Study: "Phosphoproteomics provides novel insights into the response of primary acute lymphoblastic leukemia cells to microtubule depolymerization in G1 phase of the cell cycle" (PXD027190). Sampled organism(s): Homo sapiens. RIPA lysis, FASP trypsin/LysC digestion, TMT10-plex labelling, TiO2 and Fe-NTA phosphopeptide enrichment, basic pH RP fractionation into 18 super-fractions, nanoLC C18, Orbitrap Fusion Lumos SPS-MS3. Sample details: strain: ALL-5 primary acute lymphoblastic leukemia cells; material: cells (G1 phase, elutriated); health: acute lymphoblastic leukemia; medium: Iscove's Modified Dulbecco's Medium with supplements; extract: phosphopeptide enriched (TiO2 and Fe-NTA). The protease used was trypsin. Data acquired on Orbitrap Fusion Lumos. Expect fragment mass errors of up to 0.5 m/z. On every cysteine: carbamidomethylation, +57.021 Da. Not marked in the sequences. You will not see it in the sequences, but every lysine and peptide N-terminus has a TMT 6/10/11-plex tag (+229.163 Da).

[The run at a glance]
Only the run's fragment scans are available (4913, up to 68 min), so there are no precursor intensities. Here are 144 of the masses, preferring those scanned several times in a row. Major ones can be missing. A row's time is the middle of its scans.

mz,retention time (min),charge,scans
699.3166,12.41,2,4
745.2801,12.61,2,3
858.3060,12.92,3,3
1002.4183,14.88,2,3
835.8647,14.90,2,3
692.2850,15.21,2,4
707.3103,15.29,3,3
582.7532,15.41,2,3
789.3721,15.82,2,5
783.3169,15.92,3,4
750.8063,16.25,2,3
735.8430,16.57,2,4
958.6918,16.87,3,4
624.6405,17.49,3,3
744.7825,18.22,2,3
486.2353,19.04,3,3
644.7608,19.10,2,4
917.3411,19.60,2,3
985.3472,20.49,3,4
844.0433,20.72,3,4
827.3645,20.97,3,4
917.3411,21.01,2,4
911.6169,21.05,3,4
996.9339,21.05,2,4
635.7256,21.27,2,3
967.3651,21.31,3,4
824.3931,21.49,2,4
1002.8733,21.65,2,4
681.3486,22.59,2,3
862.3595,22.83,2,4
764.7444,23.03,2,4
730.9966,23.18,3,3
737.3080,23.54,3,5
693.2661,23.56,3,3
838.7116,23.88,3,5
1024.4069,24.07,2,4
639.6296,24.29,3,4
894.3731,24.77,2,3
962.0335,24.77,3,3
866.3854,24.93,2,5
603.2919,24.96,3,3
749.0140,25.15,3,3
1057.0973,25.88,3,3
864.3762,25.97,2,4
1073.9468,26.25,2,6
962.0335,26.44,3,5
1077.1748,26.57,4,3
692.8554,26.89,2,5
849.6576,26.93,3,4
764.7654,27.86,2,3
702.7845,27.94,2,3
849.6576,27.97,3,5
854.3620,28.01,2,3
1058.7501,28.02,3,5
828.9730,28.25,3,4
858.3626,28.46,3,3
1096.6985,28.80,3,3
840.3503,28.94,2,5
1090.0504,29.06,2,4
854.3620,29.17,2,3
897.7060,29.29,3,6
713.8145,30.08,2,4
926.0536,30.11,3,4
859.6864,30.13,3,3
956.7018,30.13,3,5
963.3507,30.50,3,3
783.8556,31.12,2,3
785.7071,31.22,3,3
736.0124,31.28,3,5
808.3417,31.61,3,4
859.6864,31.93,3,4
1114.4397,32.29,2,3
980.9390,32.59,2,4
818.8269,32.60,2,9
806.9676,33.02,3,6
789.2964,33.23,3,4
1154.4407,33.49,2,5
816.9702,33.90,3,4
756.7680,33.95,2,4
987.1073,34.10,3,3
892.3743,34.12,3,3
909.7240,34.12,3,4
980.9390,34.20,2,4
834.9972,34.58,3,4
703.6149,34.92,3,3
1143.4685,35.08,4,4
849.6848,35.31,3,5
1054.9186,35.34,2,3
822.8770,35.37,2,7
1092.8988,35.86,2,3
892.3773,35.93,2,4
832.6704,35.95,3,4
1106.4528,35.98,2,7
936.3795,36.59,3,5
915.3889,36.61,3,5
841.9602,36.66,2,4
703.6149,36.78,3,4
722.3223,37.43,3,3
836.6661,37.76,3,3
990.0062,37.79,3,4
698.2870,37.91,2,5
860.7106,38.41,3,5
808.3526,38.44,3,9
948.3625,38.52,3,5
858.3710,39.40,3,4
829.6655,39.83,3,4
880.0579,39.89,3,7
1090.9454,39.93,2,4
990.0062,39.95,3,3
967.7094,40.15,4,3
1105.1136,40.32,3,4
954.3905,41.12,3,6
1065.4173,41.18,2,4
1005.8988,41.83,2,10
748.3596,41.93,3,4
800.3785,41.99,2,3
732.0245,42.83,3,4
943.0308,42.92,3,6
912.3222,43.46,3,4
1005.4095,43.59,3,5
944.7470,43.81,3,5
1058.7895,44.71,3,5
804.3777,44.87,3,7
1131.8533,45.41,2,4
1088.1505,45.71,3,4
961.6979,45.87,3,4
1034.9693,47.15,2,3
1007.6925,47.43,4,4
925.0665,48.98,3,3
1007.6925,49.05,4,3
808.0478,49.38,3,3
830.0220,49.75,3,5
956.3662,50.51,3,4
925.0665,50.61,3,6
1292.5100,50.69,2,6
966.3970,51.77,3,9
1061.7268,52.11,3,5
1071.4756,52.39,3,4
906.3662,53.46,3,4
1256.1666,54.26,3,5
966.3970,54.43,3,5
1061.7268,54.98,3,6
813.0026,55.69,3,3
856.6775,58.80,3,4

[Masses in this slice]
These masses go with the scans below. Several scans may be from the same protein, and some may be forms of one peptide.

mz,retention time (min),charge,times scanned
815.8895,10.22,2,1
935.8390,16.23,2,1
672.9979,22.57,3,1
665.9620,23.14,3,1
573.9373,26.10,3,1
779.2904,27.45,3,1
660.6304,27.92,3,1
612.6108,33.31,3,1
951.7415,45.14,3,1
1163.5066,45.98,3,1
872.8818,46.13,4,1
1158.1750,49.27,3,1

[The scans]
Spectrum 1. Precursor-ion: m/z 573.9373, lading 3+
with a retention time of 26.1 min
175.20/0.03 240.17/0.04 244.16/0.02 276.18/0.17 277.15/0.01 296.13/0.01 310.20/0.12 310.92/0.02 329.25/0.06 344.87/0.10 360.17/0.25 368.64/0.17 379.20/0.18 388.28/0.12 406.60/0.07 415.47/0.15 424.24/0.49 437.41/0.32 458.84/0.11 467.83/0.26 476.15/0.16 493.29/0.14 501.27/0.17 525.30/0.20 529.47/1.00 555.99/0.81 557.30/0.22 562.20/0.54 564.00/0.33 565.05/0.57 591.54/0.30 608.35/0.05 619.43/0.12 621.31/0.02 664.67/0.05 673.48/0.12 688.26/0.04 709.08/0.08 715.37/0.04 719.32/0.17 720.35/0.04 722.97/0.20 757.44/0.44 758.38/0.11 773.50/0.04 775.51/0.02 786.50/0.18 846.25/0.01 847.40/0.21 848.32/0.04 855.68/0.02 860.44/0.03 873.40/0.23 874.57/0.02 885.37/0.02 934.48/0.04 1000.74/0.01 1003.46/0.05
Candidate sequences:
* VFDQQSS[+79.9663]PM[+15.9949]VTR - 99%
Source protein: Phosphatidylinositol 3,4,5-trisphosphate 5-phosphatase 2 (INPPL1, O15357)
Interpreted peaks: 175.20 [y1 +R], 276.18 [y2 +T], 619.43 [y5 +PM[+15.9949]V], 310.20 [y5^2], 786.50 [y6 +S[+79.9663]], 873.40 [y7 +S], 437.41 [y7^2], 501.27 [y8^2 +Q], 565.05 [y9^2 +Q], 329.25 [b1 +V], 476.15 [b2 +F], 591.54 [b3 +D], 719.32 [b4 +Q], 360.17 [b4^2], 847.40 [b5 +Q], 424.24 [b5^2], 934.48 [b6 +S], 467.83 [b6^2], 673.48 [b9^2 +S[+79.9663]PM[+15.9949]], 722.97 [b10^2 +V], 773.50 [b11^2 +T], 688.26 [y6-H3PO4], 344.87 [y6-H3PO4^2], 775.51 [y7-H3PO4], 388.28 [y7-H3PO4^2], 458.84 [b6-H2O^2], 1003.46 [b7-H3PO4], 720.35 [b4+i], 848.32 [b5+i], 874.57 [y7+i]

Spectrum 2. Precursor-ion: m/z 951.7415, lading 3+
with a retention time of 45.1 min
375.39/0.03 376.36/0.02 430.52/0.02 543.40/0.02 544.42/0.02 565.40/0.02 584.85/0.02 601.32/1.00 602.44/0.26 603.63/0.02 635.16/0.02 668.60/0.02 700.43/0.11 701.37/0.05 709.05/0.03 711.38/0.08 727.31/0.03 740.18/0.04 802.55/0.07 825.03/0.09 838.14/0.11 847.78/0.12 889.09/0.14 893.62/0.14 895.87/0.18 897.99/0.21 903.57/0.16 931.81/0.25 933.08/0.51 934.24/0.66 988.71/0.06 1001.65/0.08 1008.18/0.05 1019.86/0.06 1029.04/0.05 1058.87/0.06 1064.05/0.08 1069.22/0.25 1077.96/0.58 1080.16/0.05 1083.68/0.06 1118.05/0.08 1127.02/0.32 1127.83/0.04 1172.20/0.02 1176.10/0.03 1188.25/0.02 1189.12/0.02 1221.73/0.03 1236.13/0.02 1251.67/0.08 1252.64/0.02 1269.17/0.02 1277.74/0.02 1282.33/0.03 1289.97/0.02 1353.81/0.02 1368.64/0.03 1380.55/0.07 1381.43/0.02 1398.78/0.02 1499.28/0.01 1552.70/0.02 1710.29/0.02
Candidate sequences:
* SLLS[+79.9663]VSS[+79.9663]GMEGDNEDNEVPEVTR - 45%
* SLLS[+79.9663]VS[+79.9663]SGMEGDNEDNEVPEVTR - 35%
* SLLSVS[+79.9663]S[+79.9663]GMEGDNEDNEVPEVTR - 20%
The peaks do not settle the modification site.
Source protein: Phosphoinositide 3-kinase adapter protein 1 (PIK3AP1, Q6ZUJ8)
Interpreted peaks (first sequence): 375.39 [y3 +VTR], 601.32 [y5 +PE], 700.43 [y6 +V], 709.05 [y12^2], 895.87 [y16^2], 543.40 [b3 +SLL], 1251.67 [b9], 1380.55 [b10 +E], 1552.70 [b12 +GD], 1127.02 [b18^2], 711.38 [b5-H3PO4], 825.03 [b13-H2O^2], 1118.05 [b18-H2O^2], 602.44 [y5+i], 701.37 [y6+i], 1252.64 [b9+i], 1381.43 [b10+i]

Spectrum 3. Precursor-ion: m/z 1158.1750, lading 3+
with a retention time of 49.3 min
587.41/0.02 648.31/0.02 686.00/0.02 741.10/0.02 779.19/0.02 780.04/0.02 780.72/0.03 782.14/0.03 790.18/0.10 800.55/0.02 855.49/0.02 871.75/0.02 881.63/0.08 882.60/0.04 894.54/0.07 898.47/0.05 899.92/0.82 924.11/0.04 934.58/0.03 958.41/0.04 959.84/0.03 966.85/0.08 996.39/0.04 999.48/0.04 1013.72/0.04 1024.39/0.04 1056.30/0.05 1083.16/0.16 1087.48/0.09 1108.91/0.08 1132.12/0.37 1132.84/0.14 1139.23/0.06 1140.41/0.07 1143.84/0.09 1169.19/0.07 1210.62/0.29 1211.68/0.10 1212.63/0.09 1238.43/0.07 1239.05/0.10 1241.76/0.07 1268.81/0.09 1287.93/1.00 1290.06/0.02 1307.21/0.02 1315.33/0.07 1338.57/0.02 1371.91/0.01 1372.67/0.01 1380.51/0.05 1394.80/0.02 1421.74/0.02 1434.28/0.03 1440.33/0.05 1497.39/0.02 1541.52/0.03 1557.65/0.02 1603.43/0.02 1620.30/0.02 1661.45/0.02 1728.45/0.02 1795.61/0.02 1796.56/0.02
Candidate sequences:
* DEPQTVPDVPSFGES[+79.9663]PPLS[+79.9663]PIDMDTQER - 90%
* DEPQTVPDVPS[+79.9663]FGESPPLS[+79.9663]PIDMDTQER - 5%
The peaks do not settle the modification site.
Source protein: Transcription factor JunD (JUND, P17535)
Interpreted peaks (first sequence): 894.54 [y7], 790.18 [y13^2], 966.85 [y16^2 +GES[+79.9663]], 1132.12 [y19^2 +PSF], 1287.93 [y22^2 +PDV], 800.55 [b5], 899.92 [b6 +V], 1210.62 [b9 +PDV], 1394.80 [b11 +PS], 1087.48 [y9-NH3], 1083.16 [y19-H3PO4^2], 881.63 [b6-H2O], 1421.74 [b24-H3PO4^2], 1211.68 [b9+i]

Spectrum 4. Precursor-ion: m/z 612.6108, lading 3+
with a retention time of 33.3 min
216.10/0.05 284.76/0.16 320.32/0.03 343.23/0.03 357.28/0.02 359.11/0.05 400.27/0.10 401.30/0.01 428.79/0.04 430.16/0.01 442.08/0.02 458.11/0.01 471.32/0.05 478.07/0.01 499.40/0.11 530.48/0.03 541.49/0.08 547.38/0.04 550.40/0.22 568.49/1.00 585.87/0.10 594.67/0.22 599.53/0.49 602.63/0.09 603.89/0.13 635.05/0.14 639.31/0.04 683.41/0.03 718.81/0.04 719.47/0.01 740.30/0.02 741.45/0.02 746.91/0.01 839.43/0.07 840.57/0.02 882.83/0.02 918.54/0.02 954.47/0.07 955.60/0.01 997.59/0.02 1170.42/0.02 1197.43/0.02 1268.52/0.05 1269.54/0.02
Candidate sequences:
* TLS[+79.9663]EVDY[+79.9663]APAGPAR - 75%
* T[+79.9663]LSEVDY[+79.9663]APAGPAR - 25%
The peaks do not settle the modification site.
Source protein: Phosphatidylinositol 3,4,5-trisphosphate 5-phosphatase 2 (INPPL1, O15357)
Interpreted peaks (first sequence): 343.23 [y3 +PAR], 400.27 [y4 +G], 471.32 [y5 +A], 568.49 [y6 +P], 284.76 [y6^2], 639.31 [y7 +A], 320.32 [y7^2], 997.59 [y9 +DY[+79.9663]], 499.40 [y9^2], 839.43 [b5], 954.47 [b6 +D], 1197.43 [b7 +Y[+79.9663]], 599.53 [b7^2], 1268.52 [b8 +A], 635.05 [b8^2], 683.41 [b9^2 +P], 718.81 [b10^2 +A], 741.45 [b5-H3PO4], 428.79 [b6-H3PO4^2], 585.87 [b8-H3PO4^2], 550.40 [b7-H3PO4^2 or y6-H2O], 401.30 [y4+i], 840.57 [b5+i], 955.60 [b6+i], 1269.54 [b8+i]

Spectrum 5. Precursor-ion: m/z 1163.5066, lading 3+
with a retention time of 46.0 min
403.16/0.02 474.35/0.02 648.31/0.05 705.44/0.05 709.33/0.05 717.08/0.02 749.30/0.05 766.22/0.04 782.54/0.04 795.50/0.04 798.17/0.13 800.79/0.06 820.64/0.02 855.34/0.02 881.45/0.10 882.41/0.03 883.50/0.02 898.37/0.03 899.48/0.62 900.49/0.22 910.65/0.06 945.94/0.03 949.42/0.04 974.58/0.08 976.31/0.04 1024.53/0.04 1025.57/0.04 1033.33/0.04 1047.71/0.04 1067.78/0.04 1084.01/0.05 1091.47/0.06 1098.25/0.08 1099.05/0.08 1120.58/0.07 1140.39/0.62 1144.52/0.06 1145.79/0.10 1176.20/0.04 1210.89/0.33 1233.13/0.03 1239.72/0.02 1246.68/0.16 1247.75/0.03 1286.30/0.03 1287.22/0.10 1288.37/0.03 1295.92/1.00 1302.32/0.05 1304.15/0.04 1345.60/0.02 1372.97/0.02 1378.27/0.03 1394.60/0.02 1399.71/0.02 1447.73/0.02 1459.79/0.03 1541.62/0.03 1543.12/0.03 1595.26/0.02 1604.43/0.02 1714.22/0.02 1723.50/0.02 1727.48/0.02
Compared with scan 3, this peptide measures about 15.99 Da heavier. Recurring here: that scan's b6 and b9. Shifted by that mass, divided by the ion's charge: that scan's y13^2 to 798.17, y16^2 to 974.58, y19^2 to 1140.39, y22^2 to 1295.92.
Candidate sequences:
* DEPQTVPDVPSFGES[+79.9663]PPLS[+79.9663]PIDM[+15.9949]DTQER - 98%
Source protein: Transcription factor JunD (JUND, P17535)
Interpreted peaks: 648.31 [y5], 795.50 [y6 +M[+15.9949]], 1120.58 [y9 +PID], 798.17 [y13^2], 945.94 [y15^2 +ES[+79.9663]], 974.58 [y16^2 +G], 1140.39 [y19^2 +PSF], 1295.92 [y22^2 +PDV], 474.35 [b2 +DE], 899.48 [b6], 1210.89 [b9 +PDV], 1399.71 [y12-H3PO4], 1246.68 [y22-H3PO4^2], 782.54 [b5-H2O], 1176.20 [b19-H2O^2], 881.45 [y14^2 or b6-H2O], 900.49 [b6+i]

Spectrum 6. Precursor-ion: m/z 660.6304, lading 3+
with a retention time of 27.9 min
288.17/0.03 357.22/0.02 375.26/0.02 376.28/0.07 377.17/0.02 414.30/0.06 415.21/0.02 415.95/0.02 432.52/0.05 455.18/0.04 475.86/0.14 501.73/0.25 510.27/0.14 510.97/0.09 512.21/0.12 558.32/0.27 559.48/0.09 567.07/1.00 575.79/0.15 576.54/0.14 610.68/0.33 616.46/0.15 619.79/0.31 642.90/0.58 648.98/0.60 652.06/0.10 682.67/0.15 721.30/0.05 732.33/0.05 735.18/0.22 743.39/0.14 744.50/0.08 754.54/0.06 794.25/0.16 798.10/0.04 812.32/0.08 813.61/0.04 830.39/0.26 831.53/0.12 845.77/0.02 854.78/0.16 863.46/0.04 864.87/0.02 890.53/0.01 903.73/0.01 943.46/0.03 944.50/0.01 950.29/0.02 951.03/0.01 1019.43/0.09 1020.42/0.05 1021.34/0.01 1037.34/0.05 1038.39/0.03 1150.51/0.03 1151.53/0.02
Candidate sequences:
* EQMMNSSISSGSGS[+79.9663]LR - 65%
* EQMMNSSISS[+79.9663]GSGSLR - 25%
* EQMMNSSISSGS[+79.9663]GSLR - 5%
The peaks do not settle the modification site.
Source protein: Disks large homolog 1 (DLG1, Q12959)
Interpreted peaks (first sequence): 288.17 [y2 +LR], 455.18 [y3 +S[+79.9663]], 512.21 [y4 +G], 743.39 [y7 +SGS], 830.39 [y8 +S], 415.95 [y8^2], 943.46 [y9 +I], 616.46 [y12^2 +NSS], 863.46 [b5], 475.86 [b6^2 +S], 1037.34 [b7 +S], 1150.51 [b8 +I], 575.79 [b8^2], 619.79 [b9^2 +S], 735.18 [b12^2 +SGS], 357.22 [y3-H3PO4], 414.30 [y4-H3PO4], 558.32 [y6-H3PO4], 812.32 [y8-H2O], 510.27 [y11-H3PO4^2], 567.07 [b8-H2O^2], 610.68 [b9-H2O^2], 682.67 [b11-H2O^2], 754.54 [b13-H2O^2], 798.10 [b14-H3PO4^2], 854.78 [b15-H3PO4^2], 721.30 [a4], 1019.43 [b7-H2O or y11-H3PO4], 415.21 [y4-H3PO4+i], 744.50 [y7+i], 831.53 [y8+i], 944.50 [y9+i], 1038.39 [b7+i], 1151.53 [b8+i]

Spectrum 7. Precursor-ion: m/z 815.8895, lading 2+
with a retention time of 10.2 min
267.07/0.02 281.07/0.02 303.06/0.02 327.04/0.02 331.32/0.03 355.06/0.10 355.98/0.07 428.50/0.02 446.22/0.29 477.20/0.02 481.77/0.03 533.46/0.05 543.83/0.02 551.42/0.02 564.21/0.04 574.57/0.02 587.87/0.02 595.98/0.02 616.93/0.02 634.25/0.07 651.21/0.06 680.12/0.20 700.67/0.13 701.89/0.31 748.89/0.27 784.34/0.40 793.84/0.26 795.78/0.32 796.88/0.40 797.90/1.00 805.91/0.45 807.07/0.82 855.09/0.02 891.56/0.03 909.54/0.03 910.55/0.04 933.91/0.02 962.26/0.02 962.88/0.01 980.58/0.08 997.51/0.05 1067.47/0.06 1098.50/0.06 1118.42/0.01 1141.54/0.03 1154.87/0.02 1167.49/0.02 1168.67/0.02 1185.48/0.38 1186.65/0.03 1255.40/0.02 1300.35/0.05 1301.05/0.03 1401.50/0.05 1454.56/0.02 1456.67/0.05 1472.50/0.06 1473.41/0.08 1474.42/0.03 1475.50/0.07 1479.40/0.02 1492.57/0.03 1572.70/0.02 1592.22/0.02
Candidate sequences:
* TDSTSSTASSTSNR - 99%
Source protein: Phosphoinositide 3-kinase adapter protein 1 (PIK3AP1, Q6ZUJ8)
Interpreted peaks: 477.20 [y4], 564.21 [y5 +S], 651.21 [y6 +S], 997.51 [y10], 1098.50 [y11 +T], 1185.48 [y12 +S], 331.32 [b1 +T], 446.22 [b2 +D], 909.54 [b7], 980.58 [b8 +A], 1067.47 [b9 +S], 1456.67 [b13], 1167.49 [y12-H2O], 807.07 [prec-H2O^2], 1168.67 [y12-H2O+i], 1186.65 [y12+i]

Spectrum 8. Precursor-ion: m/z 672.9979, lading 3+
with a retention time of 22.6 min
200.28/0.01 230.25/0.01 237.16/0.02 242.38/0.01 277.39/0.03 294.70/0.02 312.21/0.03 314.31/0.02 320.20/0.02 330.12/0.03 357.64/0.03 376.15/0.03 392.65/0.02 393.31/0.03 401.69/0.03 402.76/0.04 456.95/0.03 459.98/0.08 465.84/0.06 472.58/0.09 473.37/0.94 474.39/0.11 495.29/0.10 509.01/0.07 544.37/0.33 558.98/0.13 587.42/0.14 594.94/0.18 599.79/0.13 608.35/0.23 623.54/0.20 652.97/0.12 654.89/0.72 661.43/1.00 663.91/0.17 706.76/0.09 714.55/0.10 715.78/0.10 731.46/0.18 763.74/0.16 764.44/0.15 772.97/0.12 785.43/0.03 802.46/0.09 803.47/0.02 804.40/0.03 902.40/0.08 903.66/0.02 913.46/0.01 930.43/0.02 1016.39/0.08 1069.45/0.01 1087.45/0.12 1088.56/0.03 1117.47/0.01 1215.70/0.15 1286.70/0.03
Candidate sequences:
* TES[+79.9663]FQNAQAGSNPK - 75%
* T[+79.9663]ESFQNAQAGSNPK - 25%
The peaks do not settle the modification site.
Source protein: A-kinase anchor protein 1, mitochondrial (AKAP1, Q92667)
Interpreted peaks (first sequence): 376.15 [y1 +K], 473.37 [y2 +P], 587.42 [y3 +N], 731.46 [y5 +GS], 802.46 [y6 +A], 401.69 [y6^2], 930.43 [y7 +Q], 465.84 [y7^2], 902.40 [b5], 1016.39 [b6 +N], 1087.45 [b7 +A], 544.37 [b7^2], 608.35 [b8^2 +Q], 1286.70 [b9 +A], 772.97 [b12^2 +GSN], 785.43 [y6-NH3], 456.95 [y7-H2O^2], 804.40 [b5-H3PO4], 402.76 [b5-H3PO4^2], 495.29 [b7-H3PO4^2], 594.94 [b9-H3PO4^2], 623.54 [b10-H3PO4^2], 706.76 [b11-H2O^2], 474.39 [y2+i], 803.47 [y6+i], 1088.56 [b7+i]

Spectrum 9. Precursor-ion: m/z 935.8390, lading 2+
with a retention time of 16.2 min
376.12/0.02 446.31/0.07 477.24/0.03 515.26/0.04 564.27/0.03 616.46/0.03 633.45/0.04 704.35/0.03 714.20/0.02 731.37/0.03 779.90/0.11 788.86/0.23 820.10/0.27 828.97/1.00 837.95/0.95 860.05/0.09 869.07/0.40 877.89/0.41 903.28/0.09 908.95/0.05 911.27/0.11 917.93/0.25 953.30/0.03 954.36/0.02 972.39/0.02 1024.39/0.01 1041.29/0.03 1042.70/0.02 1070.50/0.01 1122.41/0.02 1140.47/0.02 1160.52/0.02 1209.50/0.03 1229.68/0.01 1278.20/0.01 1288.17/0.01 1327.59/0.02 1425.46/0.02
Against scan 7, this peptide measures about 239.90 Da heavier. Shared peaks include that scan's b2, y4 and y5.
Candidate sequences:
* TDS[+79.9663]TSS[+79.9663]TAS[+79.9663]STSNR - 65%
* TDS[+79.9663]TS[+79.9663]STAS[+79.9663]STSNR - 10%
The peaks do not settle the modification site.
Source protein: Phosphoinositide 3-kinase adapter protein 1 (PIK3AP1, Q6ZUJ8), if the peptide is right
Interpreted peaks (first sequence): 376.12 [y3 +SNR], 477.24 [y4 +T], 564.27 [y5 +S], 731.37 [y6 +S[+79.9663]], 903.28 [y8 +TA], 446.31 [b2 +TD], 633.45 [y6-H3PO4], 704.35 [y7-H3PO4], 972.39 [y9-H3PO4], 1160.52 [y11-H3PO4], 1327.59 [y12-H3PO4], 515.26 [b3-H3PO4], 616.46 [b4-H3PO4], 1122.41 [b8-H2O], 1209.50 [b9-H3PO4], 1041.29 [a7]

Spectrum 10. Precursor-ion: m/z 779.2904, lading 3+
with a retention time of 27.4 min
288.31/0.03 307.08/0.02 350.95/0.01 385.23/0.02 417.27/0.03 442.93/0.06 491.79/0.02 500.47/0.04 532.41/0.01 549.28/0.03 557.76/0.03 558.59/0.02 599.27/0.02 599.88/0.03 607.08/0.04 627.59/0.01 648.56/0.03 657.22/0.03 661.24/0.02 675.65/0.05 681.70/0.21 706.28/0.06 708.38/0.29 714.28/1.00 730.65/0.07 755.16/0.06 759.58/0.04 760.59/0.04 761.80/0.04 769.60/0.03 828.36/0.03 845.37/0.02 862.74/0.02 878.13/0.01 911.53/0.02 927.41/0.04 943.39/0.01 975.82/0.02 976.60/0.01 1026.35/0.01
Candidate sequences:
* RNSIS[+79.9663]DDDT[+79.9663]DS[+79.9663]EDELR - 60%
* RNS[+79.9663]ISDDDT[+79.9663]DS[+79.9663]EDELR - 30%
The peaks do not settle the modification site.
Source protein: Nucleolar protein 8 (NOL8, Q76FK4)
Interpreted peaks (first sequence): 288.31 [y2 +LR], 417.27 [y3 +E], 828.36 [y6 +S[+79.9663]ED], 491.79 [b6^2], 549.28 [b7^2 +D], 607.08 [b8^2 +D], 845.37 [y7-H3PO4], 1026.35 [y8-H3PO4], 769.60 [b5-H3PO4], 385.23 [b5-H3PO4^2], 442.93 [b6-H3PO4^2], 557.76 [b8-H3PO4^2], 648.56 [b9-H3PO4^2]

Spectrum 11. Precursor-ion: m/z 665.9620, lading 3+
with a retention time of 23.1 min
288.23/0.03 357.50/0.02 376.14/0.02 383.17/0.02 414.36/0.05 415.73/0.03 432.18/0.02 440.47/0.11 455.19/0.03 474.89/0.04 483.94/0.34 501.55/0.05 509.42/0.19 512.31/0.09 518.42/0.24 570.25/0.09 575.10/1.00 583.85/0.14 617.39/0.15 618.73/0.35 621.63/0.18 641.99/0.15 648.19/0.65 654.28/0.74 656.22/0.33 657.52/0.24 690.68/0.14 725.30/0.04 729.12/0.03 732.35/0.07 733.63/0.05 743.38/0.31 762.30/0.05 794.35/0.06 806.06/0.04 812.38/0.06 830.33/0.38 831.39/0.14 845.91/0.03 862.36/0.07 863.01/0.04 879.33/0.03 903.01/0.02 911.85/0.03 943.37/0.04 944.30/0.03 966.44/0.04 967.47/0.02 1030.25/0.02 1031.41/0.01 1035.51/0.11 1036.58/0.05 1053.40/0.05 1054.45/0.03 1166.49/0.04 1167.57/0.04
Candidate sequences:
* EQMM[+15.9949]NSSISSGSGS[+79.9663]LR - 35%
* EQMM[+15.9949]NSSISSGS[+79.9663]GSLR - 30%
* EQM[+15.9949]MNSSISSGSGS[+79.9663]LR - 25%
* EQMM[+15.9949]NSSISS[+79.9663]GSGSLR - 5%
The peaks do not settle the modification site.
Source protein: Disks large homolog 1 (DLG1, Q12959)
Interpreted peaks (first sequence): 288.23 [y2 +LR], 455.19 [y3 +S[+79.9663]], 512.31 [y4 +G], 656.22 [y6 +GS], 743.38 [y7 +S], 830.33 [y8 +S], 415.73 [y8^2], 943.37 [y9 +I], 879.33 [b5], 440.47 [b5^2], 966.44 [b6 +S], 483.94 [b6^2], 1053.40 [b7 +S], 1166.49 [b8 +I], 583.85 [b8^2], 414.36 [y4-H3PO4], 725.30 [y7-H2O], 732.35 [y8-H3PO4], 812.38 [y8-H2O], 1035.51 [b7-H2O], 575.10 [b8-H2O^2], 690.68 [b11-H2O^2], 806.06 [b14-H3PO4^2], 845.91 [b14-H2O^2], 831.39 [y8+i], 944.30 [y9+i], 967.47 [b6+i], 1054.45 [b7+i], 1167.57 [b8+i]

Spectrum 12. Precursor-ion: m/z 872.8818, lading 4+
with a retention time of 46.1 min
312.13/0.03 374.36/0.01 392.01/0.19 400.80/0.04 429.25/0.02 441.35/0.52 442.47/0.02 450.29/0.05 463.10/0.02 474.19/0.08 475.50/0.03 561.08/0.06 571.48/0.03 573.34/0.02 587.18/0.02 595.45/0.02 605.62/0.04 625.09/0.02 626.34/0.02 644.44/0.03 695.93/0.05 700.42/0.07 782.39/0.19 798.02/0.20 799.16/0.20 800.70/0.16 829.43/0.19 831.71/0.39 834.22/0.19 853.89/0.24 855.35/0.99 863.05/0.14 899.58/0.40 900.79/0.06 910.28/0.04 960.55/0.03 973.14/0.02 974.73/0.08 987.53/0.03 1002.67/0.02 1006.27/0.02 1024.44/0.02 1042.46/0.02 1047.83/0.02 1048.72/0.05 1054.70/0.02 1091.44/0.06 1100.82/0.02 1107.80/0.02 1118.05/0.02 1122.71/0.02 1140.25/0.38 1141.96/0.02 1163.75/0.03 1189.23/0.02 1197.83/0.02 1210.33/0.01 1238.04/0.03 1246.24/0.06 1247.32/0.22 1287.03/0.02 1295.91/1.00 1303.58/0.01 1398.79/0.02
The same neutral mass as scan 5, at another charge and at about the same time. Recurring here: that scan's b2, b6, y13^2, y16^2, y19^2 and y22^2.
Candidate sequences:
* DEPQTVPDVPSFGES[+79.9663]PPLS[+79.9663]PIDM[+15.9949]DTQER - 85%
* DEPQTVPDVPS[+79.9663]FGESPPLS[+79.9663]PIDM[+15.9949]DTQER - 10%
The peaks do not settle the modification site.
Source protein: Transcription factor JunD (JUND, P17535)
Interpreted peaks (first sequence): 910.28 [y7], 561.08 [y9^2 +PI], 644.44 [y10^2 +S[+79.9663]], 798.02 [y13^2 +PPL], 974.73 [y16^2 +GES[+79.9663]], 1140.25 [y19^2 +PSF], 1247.32 [y21^2 +DV], 1295.91 [y22^2 +P], 474.19 [b2 +DE], 571.48 [b3 +P], 800.70 [b5 +QT], 899.58 [b6 +V], 595.45 [y10-H3PO4^2], 700.42 [y12-H3PO4^2], 1238.04 [y21-H2O^2], 782.39 [b5-H2O], 855.35 [b14-H2O^2], 987.53 [b16-H2O^2]

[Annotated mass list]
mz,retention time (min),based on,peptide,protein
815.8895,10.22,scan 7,TDSTSSTASSTSNR,PIK3AP1
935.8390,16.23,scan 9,TDS[+79.9663]TSS[+79.9663]TAS[+79.9663]STSNR (uncertain),"PIK3AP1, if the peptide is right"
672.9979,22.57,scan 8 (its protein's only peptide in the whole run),TES[+79.9663]FQNAQAGSNPK (site uncertain),AKAP1 (rests on one peptide)
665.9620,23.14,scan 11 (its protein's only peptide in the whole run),EQMM[+15.9949]NSSISSGSGS[+79.9663]LR (site uncertain),DLG1 (rests on one peptide)
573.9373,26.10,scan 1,VFDQQSS[+79.9663]PM[+15.9949]VTR,INPPL1
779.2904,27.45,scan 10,RNSIS[+79.9663]DDDT[+79.9663]DS[+79.9663]EDELR (site uncertain),NOL8
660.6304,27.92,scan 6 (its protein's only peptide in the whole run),EQMMNSSISSGSGS[+79.9663]LR (site uncertain),DLG1 (rests on one peptide)
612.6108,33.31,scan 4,TLS[+79.9663]EVDY[+79.9663]APAGPAR (site uncertain),INPPL1
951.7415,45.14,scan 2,SLLS[+79.9663]VSS[+79.9663]GMEGDNEDNEVPEVTR (site uncertain),PIK3AP1
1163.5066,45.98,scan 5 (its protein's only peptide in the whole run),DEPQTVPDVPSFGES[+79.9663]PPLS[+79.9663]PIDM[+15.9949]DTQER,JUND (rests on one peptide)
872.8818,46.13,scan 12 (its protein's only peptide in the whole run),DEPQTVPDVPSFGES[+79.9663]PPLS[+79.9663]PIDM[+15.9949]DTQER (site uncertain),JUND (rests on one peptide)
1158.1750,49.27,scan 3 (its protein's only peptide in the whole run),DEPQTVPDVPSFGES[+79.9663]PPLS[+79.9663]PIDMDTQER (site uncertain),JUND (rests on one peptide)

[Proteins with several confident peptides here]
- Scans 1 and 4: 2 peptides of Phosphatidylinositol 3,4,5-trisphosphate 5-phosphatase 2 (INPPL1, O15357). These scans cover residues 235-246 and 1129-1142 of its 1258 residues.
- Scans 2 and 7: 2 peptides of Phosphoinositide 3-kinase adapter protein 1 (PIK3AP1, Q6ZUJ8). These scans cover residues 716-729 and 734-756 of its 805 residues. Scan 9 may belong here too.